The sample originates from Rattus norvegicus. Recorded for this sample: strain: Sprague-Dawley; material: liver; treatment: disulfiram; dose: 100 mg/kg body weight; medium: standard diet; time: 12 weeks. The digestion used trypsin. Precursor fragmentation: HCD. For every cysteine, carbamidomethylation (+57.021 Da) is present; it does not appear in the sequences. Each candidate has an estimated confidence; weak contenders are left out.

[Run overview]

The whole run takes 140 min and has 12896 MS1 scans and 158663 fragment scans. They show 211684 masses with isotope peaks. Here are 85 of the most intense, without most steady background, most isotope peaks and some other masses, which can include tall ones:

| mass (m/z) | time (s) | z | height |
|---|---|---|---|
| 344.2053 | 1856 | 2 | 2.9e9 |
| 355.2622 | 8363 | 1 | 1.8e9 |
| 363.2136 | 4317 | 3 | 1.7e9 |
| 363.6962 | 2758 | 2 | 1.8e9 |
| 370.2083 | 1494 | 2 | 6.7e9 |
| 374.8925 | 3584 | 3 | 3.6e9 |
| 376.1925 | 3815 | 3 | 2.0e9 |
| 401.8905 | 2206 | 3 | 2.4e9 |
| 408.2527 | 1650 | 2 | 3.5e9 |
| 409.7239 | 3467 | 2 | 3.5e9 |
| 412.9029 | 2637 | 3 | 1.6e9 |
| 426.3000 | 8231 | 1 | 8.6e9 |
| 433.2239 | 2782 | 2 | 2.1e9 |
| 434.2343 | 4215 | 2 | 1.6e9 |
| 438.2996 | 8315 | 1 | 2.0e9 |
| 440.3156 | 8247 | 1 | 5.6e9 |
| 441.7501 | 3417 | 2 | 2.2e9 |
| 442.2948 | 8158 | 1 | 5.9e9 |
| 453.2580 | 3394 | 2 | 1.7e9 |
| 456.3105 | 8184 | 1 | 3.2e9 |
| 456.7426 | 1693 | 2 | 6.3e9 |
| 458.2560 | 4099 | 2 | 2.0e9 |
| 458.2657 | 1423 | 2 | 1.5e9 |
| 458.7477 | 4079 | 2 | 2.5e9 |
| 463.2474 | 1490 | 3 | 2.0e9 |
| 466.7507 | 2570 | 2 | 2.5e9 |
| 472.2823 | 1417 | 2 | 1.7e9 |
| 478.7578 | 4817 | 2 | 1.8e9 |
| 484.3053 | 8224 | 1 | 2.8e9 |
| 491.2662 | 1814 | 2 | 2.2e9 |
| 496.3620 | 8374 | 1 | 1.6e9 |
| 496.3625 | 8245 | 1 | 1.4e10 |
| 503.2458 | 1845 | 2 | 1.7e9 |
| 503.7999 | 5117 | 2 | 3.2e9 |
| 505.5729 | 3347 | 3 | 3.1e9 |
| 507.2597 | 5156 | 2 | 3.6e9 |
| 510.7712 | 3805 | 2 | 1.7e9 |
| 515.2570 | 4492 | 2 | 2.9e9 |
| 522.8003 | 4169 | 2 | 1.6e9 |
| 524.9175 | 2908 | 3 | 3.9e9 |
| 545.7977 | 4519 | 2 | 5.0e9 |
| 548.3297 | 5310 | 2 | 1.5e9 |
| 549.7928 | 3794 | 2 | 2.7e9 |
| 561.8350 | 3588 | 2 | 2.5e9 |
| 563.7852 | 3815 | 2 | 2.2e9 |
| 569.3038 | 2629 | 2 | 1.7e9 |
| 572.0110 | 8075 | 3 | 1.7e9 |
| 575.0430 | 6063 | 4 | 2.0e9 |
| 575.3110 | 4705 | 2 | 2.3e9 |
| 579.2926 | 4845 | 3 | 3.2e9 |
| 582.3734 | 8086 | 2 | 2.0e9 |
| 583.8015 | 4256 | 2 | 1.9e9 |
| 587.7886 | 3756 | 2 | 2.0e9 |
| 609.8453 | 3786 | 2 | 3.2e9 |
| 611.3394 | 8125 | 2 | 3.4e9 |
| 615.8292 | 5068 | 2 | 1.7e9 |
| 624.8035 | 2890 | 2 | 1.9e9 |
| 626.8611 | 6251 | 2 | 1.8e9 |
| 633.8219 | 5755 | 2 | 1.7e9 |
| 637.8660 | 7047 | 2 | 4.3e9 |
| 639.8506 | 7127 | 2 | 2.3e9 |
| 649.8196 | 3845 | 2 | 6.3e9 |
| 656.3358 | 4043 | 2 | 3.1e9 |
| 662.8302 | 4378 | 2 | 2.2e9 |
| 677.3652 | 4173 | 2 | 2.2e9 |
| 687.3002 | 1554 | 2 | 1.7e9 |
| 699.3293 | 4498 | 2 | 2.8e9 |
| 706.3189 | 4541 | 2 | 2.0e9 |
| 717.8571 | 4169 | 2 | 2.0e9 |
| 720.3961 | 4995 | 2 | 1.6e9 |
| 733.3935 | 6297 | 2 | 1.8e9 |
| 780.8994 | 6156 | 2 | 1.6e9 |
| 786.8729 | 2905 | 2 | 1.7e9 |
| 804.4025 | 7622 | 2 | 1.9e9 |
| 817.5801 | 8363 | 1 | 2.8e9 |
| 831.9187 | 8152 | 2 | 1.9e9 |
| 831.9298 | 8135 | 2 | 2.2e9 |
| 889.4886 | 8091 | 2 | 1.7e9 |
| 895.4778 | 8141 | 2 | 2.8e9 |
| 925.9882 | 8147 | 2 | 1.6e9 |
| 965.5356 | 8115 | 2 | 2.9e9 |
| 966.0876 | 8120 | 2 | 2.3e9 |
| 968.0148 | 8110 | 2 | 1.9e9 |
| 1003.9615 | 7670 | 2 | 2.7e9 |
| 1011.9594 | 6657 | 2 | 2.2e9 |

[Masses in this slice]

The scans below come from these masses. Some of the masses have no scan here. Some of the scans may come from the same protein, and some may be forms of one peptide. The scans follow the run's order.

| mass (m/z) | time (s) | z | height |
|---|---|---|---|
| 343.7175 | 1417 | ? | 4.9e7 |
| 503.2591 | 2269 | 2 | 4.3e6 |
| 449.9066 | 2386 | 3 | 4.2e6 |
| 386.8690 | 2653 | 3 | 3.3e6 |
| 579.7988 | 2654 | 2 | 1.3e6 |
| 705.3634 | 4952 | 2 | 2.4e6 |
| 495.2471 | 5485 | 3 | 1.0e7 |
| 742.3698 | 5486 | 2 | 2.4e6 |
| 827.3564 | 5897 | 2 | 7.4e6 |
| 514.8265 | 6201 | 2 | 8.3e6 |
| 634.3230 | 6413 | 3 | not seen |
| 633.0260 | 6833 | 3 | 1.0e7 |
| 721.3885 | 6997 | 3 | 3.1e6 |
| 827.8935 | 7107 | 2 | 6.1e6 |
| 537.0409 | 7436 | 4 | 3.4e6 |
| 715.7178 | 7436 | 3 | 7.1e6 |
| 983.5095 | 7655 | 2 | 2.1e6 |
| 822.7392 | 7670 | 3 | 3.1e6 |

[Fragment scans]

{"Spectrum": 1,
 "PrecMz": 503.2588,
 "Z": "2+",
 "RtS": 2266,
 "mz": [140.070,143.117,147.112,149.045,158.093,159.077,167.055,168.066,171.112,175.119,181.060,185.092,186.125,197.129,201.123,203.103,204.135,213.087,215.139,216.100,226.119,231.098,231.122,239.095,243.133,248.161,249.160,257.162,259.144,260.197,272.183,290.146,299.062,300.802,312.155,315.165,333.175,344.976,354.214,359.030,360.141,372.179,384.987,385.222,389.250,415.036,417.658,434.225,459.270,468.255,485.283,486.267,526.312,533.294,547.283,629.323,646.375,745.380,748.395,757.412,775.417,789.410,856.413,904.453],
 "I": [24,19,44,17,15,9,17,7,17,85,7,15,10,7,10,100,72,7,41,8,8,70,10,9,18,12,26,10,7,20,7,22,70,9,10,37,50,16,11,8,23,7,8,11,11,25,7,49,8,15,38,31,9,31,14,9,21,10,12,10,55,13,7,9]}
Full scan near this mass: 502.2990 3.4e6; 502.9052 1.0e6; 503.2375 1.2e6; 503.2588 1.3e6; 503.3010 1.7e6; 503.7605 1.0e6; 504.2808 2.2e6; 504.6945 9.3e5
Peak assignments:
147.112 → y1 +K
204.135 → y2 +G
333.175 → y3 +E
434.225 → y4 +T
533.294 → y5 +V
646.375 → y6 +I
775.417 → y7 +E
904.453 → y8 +E
231.098 → b2 +TE
360.141 → b3 +E
186.125 → y2-18
315.165 → y3-18
757.412 → y7-18
213.087 → b2-18
203.103 → a2
201.123 → int(VT)
215.139 → int(EI-28)
243.133 → int(EI)
372.179 → int(EEI)
Ranking:
1. TEEIVTEGK (99%)

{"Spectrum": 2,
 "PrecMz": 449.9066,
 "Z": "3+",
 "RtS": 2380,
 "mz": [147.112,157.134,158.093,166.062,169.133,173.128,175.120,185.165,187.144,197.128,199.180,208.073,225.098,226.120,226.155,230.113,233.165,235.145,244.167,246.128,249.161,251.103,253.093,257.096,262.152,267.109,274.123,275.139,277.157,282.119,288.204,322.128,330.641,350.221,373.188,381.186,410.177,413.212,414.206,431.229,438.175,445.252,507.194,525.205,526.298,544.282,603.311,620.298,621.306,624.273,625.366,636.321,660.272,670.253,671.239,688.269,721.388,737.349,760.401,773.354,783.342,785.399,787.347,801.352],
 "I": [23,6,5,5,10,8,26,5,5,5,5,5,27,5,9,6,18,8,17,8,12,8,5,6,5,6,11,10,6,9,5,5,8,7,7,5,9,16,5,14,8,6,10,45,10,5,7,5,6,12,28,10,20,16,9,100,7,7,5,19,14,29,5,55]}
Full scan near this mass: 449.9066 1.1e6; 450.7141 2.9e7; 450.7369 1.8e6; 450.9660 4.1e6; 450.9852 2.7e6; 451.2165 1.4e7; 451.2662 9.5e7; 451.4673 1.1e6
Peak assignments:
147.112 → y1 +K
244.167 → y2 +P
721.388 → y6
544.282 → y9^2+ +TQH
226.155 → y2-18
773.354 → b6-17
233.165 → a2
Ranking:
1. FLTQHYDAKPK (90%)
Apparently also in the isolation window: LCVLHEK, charge 2, m/z 449.74; its peaks: b2 274.123, b3 373.188, y3 413.212, y4 526.298, y5 625.366, y6 785.399

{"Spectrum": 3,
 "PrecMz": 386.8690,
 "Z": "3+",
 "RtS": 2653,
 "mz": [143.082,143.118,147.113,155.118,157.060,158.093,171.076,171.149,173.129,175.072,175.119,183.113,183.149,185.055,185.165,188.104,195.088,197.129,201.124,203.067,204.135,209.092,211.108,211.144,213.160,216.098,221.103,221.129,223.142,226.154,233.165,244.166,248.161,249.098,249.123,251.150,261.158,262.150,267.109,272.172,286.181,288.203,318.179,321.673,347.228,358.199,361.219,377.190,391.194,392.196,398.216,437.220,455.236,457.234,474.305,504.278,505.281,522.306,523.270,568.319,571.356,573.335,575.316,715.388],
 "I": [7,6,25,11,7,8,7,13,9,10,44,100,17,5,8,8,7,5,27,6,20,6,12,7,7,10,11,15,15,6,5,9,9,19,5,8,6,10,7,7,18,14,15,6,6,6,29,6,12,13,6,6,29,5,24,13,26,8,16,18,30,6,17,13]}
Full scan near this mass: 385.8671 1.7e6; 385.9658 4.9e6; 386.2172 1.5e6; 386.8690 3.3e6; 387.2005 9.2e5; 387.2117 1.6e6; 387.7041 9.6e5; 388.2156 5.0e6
Peak assignments:
147.113 → y1 +K
261.158 → y2 +N
318.179 → y3 +G
455.236 → y4 +H
568.319 → y5 +I
715.388 → y6 +F
358.199 → y6^2+
457.234 → y8-17^2+
211.108 → b2-18
201.124 → a2
Ranking:
1. EVNTFIHGNK (99%)

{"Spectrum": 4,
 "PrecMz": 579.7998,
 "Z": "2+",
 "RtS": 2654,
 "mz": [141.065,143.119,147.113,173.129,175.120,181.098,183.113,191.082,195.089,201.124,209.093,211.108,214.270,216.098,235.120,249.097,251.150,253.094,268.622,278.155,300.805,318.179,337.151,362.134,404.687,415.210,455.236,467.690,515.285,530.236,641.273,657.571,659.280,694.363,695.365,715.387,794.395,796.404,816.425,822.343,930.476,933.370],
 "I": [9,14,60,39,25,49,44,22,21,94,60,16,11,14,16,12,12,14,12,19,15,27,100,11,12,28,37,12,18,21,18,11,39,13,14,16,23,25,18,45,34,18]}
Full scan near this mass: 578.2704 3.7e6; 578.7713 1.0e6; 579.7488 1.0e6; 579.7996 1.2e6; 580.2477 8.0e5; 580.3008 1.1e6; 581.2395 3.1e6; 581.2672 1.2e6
The same neutral mass as scan 3, at another charge and at about the same time. Recurring here: that scan's y1, y3, y4 and y6.
Peak assignments:
147.113 → y1 +K
318.179 → y3 +GN
455.236 → y4 +H
715.387 → y6 +FI
816.425 → y7 +T
930.476 → y8 +N
515.285 → y9^2+ +V
211.108 → b2-18
201.124 → a2
Ranking:
1. EVNTFIHGNK (99%)

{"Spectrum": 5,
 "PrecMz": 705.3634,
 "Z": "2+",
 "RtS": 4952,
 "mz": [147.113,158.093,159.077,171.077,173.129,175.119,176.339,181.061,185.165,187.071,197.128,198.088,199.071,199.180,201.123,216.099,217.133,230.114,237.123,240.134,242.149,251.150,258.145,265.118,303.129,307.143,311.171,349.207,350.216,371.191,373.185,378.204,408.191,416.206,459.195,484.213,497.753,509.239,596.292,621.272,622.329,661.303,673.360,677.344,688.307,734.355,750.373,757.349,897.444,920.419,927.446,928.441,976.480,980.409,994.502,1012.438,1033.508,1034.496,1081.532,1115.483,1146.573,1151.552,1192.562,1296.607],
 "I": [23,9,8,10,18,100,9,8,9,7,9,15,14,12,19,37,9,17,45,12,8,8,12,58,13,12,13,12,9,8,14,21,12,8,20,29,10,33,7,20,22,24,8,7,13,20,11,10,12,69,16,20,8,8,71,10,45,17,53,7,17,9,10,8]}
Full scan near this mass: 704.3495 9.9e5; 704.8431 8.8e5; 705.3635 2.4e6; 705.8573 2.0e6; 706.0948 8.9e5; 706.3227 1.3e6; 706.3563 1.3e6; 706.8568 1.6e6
Peak assignments:
147.113 → y1 +K
307.143 → y2 +C
408.191 → y3 +T
509.239 → y4 +T
622.329 → y5 +I
750.373 → y6 +Q
897.444 → y7 +F
994.502 → y8 +P
497.753 → y8^2+
1081.532 → y9 +S
201.123 → b2 +IS
976.480 → y8-18
1192.562 → y10-17
596.292 → y10-18^2+
311.171 → b3-18
173.129 → a2
303.129 → int(SQS)
373.185 → int(PFQ)
Ranking:
1. ISQSPFQITTCK (90%)

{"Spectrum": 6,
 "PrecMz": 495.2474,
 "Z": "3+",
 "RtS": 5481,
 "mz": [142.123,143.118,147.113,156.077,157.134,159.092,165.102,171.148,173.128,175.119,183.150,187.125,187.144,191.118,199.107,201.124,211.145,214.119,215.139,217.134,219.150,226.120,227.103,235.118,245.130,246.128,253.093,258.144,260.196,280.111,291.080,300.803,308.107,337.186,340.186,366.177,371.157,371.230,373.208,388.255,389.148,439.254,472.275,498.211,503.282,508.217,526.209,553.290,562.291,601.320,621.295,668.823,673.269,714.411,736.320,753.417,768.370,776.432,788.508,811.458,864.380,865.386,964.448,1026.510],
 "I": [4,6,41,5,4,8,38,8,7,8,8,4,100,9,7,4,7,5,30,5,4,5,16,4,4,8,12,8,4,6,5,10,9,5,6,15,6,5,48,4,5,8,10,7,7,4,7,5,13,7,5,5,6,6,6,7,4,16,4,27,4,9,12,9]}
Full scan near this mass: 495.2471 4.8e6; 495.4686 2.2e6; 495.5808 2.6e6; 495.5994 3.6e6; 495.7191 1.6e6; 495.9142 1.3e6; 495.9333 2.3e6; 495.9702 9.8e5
Peak assignments:
147.113 → y1 +K
373.208 → y3 +PE
472.275 → y4 +V
601.320 → y5 +E
714.411 → y6 +L
811.458 → y7 +P
668.823 → y11^2+
308.107 → b2 +FC
673.269 → b5 +LDH
258.144 → y2-18
280.111 → a2
340.186 → int(PLE)
366.177 → int(LDH)
389.148 → int(CLD)
439.254 → int(PLEV)
526.209 → int(CLDH)
Ranking:
1. FCLDHPLEVPEK (99%)

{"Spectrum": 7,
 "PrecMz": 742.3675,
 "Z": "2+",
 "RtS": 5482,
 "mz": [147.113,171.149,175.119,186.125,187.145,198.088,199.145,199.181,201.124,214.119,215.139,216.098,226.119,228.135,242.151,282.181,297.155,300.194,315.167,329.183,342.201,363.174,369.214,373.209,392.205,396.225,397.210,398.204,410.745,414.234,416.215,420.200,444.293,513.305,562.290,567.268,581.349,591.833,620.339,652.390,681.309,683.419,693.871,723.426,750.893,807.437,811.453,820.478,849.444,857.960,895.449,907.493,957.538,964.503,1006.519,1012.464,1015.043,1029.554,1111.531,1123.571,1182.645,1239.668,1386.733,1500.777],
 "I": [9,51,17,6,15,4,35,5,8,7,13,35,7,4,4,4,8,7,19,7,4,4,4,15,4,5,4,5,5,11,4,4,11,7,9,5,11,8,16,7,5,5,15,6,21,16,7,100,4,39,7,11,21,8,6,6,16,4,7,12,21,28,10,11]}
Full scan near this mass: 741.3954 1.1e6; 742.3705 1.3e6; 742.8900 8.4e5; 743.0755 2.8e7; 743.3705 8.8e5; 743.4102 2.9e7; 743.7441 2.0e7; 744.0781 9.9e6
Same neutral mass as scan 6, in a different charge state and at about the same time. The peaks in common include that scan's y1, y3 and y7.
Peak assignments:
147.113 → y1 +K
373.209 → y3 +PE
811.453 → y7
1012.464 → b8
1111.531 → b9 +V
Ranking:
1. FCLDHPLEVPEK (60%)
2. other (40%)
Apparently also in the isolation window: VVTNVTLNFGPQHPAAHGVLR, charge 3, m/z 743.08; its peaks: y1 175.119, b2 199.145, b3 300.194, b4 414.234, y4 444.293, b5 513.305, y5 581.349, y6 652.390, y7 723.426, y8 820.478, y9 957.538, y11 1182.645, y12 1239.668, y13 1386.733, y14 1500.777

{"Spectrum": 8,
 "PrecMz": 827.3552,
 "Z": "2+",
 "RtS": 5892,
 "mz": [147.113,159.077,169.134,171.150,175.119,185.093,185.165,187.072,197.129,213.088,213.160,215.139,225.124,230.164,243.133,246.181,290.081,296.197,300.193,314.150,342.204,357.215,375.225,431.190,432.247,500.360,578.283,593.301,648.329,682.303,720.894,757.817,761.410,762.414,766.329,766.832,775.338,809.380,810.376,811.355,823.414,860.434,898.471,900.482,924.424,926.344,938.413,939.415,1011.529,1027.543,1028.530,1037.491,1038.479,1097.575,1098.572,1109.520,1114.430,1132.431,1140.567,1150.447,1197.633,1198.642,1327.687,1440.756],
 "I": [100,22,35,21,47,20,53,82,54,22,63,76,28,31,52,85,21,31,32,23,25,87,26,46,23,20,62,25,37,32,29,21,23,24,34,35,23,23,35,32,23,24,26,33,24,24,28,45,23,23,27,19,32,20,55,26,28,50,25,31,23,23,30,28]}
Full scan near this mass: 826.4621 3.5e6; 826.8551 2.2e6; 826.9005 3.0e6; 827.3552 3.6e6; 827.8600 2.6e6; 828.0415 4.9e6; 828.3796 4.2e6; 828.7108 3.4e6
Peak assignments: no ion series assigned
Ranking: not identified
Part of the spectrum fits: VIHNEFTLGEECELETM[Oxidation]TGEK, charge 3, m/z 828.04; its peaks: y1 147.113, b2 213.160, b5 593.301, y6 682.303, y7 811.355, b9 1011.529, b10 1140.567

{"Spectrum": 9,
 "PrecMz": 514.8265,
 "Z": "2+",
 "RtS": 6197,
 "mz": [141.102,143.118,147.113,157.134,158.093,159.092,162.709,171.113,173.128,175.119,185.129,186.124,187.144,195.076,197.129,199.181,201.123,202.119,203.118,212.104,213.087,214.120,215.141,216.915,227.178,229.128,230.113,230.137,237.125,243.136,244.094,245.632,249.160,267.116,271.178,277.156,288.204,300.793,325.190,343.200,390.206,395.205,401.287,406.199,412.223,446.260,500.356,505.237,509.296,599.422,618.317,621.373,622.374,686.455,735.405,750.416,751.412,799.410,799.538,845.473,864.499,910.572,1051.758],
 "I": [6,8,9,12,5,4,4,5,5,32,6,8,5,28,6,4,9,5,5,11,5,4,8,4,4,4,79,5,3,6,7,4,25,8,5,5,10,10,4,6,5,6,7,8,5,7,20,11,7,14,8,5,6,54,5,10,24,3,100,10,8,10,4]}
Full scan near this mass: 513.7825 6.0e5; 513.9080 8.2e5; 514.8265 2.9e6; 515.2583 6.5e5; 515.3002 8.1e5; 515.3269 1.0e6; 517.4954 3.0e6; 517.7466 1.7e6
Peak assignments:
175.119 → y1 +R
288.204 → y2 +L
401.287 → y3 +L
500.356 → y4 +V
599.422 → y5 +V
686.455 → y6 +S
799.538 → y7 +L
230.113 → b2 +TQ
343.200 → b3 +L
158.093 → y1-17
271.178 → y2-17
910.572 → y8-17
212.104 → b2-18
213.087 → b2-17
325.190 → b3-18
412.223 → b4-18
202.119 → a2
173.128 → int(LS-28)
201.123 → int(LS)
Ranking:
1. TQLSVVLLR (99%)

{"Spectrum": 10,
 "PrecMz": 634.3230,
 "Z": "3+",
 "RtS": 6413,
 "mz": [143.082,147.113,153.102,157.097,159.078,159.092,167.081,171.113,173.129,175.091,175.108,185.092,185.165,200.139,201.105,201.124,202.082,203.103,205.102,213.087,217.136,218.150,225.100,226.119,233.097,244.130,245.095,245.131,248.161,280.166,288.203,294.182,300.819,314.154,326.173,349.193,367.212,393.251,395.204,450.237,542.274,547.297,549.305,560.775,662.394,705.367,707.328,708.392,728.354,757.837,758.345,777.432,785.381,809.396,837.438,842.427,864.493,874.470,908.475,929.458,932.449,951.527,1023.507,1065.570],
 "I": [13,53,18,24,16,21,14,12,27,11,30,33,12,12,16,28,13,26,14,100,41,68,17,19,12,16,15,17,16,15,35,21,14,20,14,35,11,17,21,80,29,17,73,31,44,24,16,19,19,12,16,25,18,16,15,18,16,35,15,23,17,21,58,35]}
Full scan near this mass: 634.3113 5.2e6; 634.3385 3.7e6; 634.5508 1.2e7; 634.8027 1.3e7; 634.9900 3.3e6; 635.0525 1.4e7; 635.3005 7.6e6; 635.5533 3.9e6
Peak assignments:
547.297 → y5
705.367 → y7 +AS
842.427 → y8 +H
929.458 → y9 +S
143.082 → b2 +AA
244.130 → b3 +T
226.119 → b3-18
159.092 → W immonium
Ranking:
1. AATVMLAAGWSHASPAGFR (90%)
Apparently also in the isolation window: TTNSSWVVVFK, charge 2, m/z 634.34; its peaks: y1 147.113, b2 203.103, y2 294.182, y3 393.251, y7 864.493, y8 951.527, y9 1065.570

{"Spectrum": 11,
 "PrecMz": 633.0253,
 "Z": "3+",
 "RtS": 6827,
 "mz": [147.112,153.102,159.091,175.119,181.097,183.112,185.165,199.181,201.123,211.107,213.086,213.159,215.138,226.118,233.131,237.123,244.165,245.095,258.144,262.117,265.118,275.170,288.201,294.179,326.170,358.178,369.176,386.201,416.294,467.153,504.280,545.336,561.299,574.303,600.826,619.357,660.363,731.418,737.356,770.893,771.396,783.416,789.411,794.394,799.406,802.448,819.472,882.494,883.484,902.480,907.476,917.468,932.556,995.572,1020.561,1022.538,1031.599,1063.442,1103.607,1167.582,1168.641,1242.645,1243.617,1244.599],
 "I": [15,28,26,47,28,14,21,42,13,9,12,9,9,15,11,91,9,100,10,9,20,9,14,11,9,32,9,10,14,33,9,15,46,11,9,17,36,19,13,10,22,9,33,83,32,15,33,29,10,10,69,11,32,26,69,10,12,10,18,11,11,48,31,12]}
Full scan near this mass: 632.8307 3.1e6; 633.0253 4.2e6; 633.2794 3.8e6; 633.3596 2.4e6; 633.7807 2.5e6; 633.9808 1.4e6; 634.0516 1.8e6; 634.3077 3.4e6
Peak assignments:
147.112 → y1 +K
275.170 → y2 +Q
504.280 → y4 +TQ
561.299 → y5 +G
660.363 → y6 +V
789.411 → y7 +E
902.480 → y8 +L
213.159 → b2 +VL
882.494 → b8
995.572 → b9 +L
619.357 → b11^2+ +LE
258.144 → y2-17
386.201 → y3-17
771.396 → y7-18
185.165 → a2
Ranking:
1. VLKLDTPDLLEVGTQQK (99%)

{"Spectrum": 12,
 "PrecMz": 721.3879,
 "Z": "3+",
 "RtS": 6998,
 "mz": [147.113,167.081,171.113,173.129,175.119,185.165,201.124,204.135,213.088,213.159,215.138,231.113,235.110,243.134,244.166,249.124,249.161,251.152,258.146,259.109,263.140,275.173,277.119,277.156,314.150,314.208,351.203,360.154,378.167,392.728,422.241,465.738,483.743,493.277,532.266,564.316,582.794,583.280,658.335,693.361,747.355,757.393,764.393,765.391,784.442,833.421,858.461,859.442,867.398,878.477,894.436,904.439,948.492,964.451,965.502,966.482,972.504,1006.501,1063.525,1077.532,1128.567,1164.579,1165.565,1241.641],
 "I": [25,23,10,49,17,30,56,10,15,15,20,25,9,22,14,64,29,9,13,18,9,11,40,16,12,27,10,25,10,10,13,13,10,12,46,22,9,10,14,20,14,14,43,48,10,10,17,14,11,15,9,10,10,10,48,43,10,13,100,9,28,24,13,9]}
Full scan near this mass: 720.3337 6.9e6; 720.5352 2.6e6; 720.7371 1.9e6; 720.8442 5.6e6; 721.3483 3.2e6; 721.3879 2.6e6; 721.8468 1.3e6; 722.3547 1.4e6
Peak assignments: no ion series assigned
Ranking: no reliable match

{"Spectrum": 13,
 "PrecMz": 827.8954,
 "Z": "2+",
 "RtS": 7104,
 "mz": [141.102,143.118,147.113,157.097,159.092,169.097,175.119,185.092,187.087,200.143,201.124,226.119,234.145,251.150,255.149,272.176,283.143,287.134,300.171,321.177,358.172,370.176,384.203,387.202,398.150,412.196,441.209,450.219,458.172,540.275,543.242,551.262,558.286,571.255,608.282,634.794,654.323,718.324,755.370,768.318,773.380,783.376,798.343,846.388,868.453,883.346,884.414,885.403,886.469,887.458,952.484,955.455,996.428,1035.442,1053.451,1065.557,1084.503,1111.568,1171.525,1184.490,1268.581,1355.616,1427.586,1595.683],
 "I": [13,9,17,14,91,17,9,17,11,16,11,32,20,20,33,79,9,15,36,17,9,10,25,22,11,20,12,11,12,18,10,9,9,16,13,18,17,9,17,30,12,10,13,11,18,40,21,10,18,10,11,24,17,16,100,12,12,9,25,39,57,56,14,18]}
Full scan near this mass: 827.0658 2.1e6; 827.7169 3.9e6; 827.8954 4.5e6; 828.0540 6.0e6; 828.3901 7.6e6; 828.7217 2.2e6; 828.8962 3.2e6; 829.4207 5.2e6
Peak assignments:
147.113 → y1 +K
234.145 → y2 +S
654.323 → y5 +CFL
783.376 → y6 +E
884.414 → y7 +T
955.455 → y8 +A
1084.503 → y9 +E
1171.525 → y10 +S
1268.581 → y11 +P
634.794 → y11^2+
1355.616 → y12 +S
300.171 → b2 +WL
387.202 → b3 +S
272.176 → a2
159.092 → W immonium
Ranking:
1. WLSPSEATECFLSK (99%)

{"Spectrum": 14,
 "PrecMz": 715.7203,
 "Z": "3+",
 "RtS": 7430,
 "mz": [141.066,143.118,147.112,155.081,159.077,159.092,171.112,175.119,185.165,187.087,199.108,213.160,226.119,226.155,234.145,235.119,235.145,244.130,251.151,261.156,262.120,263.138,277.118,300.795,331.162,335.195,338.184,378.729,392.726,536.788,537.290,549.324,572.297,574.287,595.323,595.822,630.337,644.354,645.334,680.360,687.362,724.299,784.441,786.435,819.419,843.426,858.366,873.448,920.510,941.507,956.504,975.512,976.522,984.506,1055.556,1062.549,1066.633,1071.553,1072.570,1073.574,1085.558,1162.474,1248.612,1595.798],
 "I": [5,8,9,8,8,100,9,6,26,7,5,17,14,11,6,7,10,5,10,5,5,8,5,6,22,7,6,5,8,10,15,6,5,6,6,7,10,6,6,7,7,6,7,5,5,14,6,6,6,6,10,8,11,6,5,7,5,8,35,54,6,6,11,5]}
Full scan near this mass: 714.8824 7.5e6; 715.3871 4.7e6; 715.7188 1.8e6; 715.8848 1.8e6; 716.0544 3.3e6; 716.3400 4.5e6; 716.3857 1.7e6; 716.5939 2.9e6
Peak assignments:
147.112 → y1 +K
234.145 → y2 +S
335.195 → y3 +T
549.324 → y5 +TL
680.360 → y6 +M
843.426 → y7 +Y
956.504 → y8 +I
1085.558 → y9 +E
1248.612 → y10 +Y
1595.798 → y13 +PHL
213.160 → b2 +IV
784.441 → b7
392.726 → b7^2+
595.323 → b10^2+ +LYE
159.092 → y3-18^2+
185.165 → a2
338.184 → int(IHS)
595.822 → b10^2+ isotope
Ranking:
1. IVIHSPHLYEIYMTLTSK (99%)
Apparently also in the isolation window: GEM[Oxidation]DKFPTFNFEDPKFEVLDKPQS, charge 4, m/z 716.09; its peaks: y3 331.162, y6 687.362, b6 724.299, y7 786.435, y9 1062.549

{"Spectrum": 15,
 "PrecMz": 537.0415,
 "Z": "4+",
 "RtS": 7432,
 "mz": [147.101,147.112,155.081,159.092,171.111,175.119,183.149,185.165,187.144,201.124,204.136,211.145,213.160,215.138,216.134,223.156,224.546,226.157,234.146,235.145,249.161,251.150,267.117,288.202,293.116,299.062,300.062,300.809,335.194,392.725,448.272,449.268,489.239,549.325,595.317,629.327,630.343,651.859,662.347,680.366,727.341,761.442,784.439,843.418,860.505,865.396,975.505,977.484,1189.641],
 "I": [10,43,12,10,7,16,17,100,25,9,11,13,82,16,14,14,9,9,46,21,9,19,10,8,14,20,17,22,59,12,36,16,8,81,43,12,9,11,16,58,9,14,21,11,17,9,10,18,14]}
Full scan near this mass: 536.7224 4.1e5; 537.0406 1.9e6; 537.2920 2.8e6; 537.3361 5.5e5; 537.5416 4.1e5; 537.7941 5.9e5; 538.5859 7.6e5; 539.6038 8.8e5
Same neutral mass as scan 14, in a different charge state and at about the same time. The peaks in common include that scan's b7^2+, b10^2+, y1, y2, y3, y5, y6 and y7.
Peak assignments:
147.112 → y1 +K
234.146 → y2 +S
335.194 → y3 +T
448.272 → y4 +L
549.325 → y5 +T
680.366 → y6 +M
843.418 → y7 +Y
213.160 → b2 +IV
784.439 → b7
392.725 → b7^2+
449.268 → b8^2+ +L
1189.641 → b10 +YE
595.317 → b10^2+
651.859 → b11^2+ +I
216.134 → y2-18
159.092 → y3-18^2+
662.347 → y6-18
185.165 → a2
187.144 → int(TL-28)
215.138 → int(TL)
223.156 → int(IH-28)
251.150 → int(IH)
Ranking:
1. IVIHSPHLYEIYMTLTSK (99%)

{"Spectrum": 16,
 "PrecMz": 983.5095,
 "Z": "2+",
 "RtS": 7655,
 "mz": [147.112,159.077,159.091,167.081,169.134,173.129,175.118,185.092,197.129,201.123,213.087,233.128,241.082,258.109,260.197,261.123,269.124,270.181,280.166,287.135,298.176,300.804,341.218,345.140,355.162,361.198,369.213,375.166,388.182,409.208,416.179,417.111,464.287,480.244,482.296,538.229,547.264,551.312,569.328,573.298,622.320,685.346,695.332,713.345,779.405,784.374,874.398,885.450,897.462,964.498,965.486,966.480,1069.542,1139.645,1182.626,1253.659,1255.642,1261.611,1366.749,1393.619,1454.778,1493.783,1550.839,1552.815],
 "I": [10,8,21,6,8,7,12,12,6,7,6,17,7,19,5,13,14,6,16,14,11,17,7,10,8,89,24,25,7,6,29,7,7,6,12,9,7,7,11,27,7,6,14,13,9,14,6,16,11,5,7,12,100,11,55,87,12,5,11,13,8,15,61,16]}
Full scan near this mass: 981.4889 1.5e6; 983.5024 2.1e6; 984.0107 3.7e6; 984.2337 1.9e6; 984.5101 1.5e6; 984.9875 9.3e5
Peak assignments:
175.118 → y1 +R
361.198 → y2 +W
547.264 → y4 +AD
885.450 → y8
1069.542 → y10 +SP
1182.626 → y11 +L
1253.659 → y12 +A
1366.749 → y13 +I
1550.839 → y15 +PS
159.077 → b2 +AS
287.135 → b3 +Q
416.179 → b4 +E
713.345 → b7 +PSI
784.374 → b8 +A
897.462 → b9 +L
964.498 → y9-18
965.486 → y9-17
269.124 → b3-18
695.332 → b7-18
966.480 → b10-18
388.182 → a4
167.081 → int(PS-18)
173.129 → int(SI-28)
185.092 → int(PS)
201.123 → int(SI)
258.109 → int(QE)
280.166 → int(PSI-18)
298.176 → int(PSI)
345.140 → int(SQE)
355.162 → int(QEP)
369.213 → int(PSIA)
482.296 → int(PSIAL)
569.328 → int(PSIALS)
159.091 → W immonium
Ranking:
1. ASQEPSIALSPPAGLADWR (99%)

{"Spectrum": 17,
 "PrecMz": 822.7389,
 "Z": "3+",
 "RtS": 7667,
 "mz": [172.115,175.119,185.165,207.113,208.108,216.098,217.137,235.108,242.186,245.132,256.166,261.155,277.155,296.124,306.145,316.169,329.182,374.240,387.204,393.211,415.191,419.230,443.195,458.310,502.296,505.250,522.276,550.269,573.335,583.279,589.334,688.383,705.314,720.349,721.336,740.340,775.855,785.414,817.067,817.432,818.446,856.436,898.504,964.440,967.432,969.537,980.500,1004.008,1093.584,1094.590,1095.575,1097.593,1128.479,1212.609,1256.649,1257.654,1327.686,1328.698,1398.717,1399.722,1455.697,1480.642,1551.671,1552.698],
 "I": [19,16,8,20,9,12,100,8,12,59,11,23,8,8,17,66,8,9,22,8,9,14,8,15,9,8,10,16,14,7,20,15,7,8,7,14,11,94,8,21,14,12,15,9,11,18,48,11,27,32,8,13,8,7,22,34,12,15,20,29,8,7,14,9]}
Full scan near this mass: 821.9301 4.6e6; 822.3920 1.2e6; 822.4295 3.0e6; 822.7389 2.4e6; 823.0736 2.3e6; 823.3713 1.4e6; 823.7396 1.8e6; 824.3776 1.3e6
Peak assignments:
175.119 → y1 +R
458.310 → y4 +VAL
573.335 → y5 +D
785.414 → y7 +PD
393.211 → y7^2+
898.504 → y8 +L
969.537 → y9 +A
1097.593 → y11 +GA
1212.609 → y12 +D
1455.697 → y15 +GDA
1004.008 → y20^2+
208.108 → b2-18
296.124 → b3-17
443.195 → b4-17
856.436 → b8-18
583.279 → b11-18^2+
705.314 → b14-17^2+
1480.642 → b15-17
740.340 → b15-18^2+
1551.671 → b16-17
775.855 → b16-18^2+
817.067 → p-17^3+
256.166 → int(AAL)
Ranking:
1. QPSFPGLFHGDADGAALPDDVALR (90%)
Apparently also in the isolation window: MLAAYLYEVSQLKN, charge 2, m/z 821.93; its peaks: b2 245.132, y2 261.155, b3 316.169, y3 374.240, b4 387.204, y4 502.296, b5 550.269, y5 589.334, y8 980.500, y9 1093.584, y10 1256.649, y11 1327.686, y12 1398.717

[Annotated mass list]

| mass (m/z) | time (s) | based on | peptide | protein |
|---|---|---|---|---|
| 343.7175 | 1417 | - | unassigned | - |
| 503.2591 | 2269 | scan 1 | TEEIVTEGK | Nudt19 |
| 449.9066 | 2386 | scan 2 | FLTQHYDAKPK | Ang2 |
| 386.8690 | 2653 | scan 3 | EVNTFIHGNK | Ang2 |
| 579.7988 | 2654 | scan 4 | EVNTFIHGNK | Ang2 |
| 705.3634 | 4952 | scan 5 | ISQSPFQITTCK | Ang2 |
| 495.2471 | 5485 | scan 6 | FCLDHPLEVPEK | Nudt19 |
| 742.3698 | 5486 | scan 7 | FCLDHPLEVPEK (uncertain) | Nudt19, if the peptide is right |
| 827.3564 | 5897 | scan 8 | unassigned | - |
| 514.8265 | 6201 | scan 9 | TQLSVVLLR | Icam1 |
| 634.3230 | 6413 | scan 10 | AATVMLAAGWSHASPAGFR | Nudt19 |
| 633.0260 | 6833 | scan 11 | VLKLDTPDLLEVGTQQK | Icam1 |
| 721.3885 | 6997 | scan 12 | unassigned | - |
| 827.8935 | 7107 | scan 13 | WLSPSEATECFLSK | Nudt19 |
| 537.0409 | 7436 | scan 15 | IVIHSPHLYEIYMTLTSK | Nudt19 |
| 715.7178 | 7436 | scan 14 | IVIHSPHLYEIYMTLTSK | Nudt19 |
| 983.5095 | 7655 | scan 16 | ASQEPSIALSPPAGLADWR | Nudt19 |
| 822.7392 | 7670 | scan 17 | QPSFPGLFHGDADGAALPDDVALR | Nudt19 |

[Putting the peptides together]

- Scans 1, 6, 10, 13, 14, 15, 16 and 17: 7 peptides of Acyl-coenzyme A diphosphatase NUDT19 (Nudt19, Q6AYD9). These scans cover residues 10-28, 83-106, 130-148, 218-231, 258-269, 308-316 and 321-338 of its 357 residues. Scan 7 may belong here too.
- Scans 2, 3, 4 and 5: 3 peptides of Angiogenin ribonuclease 2 (Ang2, Q5GAM5). These scans cover residues 33-43, 65-74 and 94-105 of its 167 residues.
- Scans 9 and 11: 2 peptides of Intercellular adhesion molecule 1 (Icam1, Q00238). These scans cover residues 144-152 and 218-234 of its 545 residues.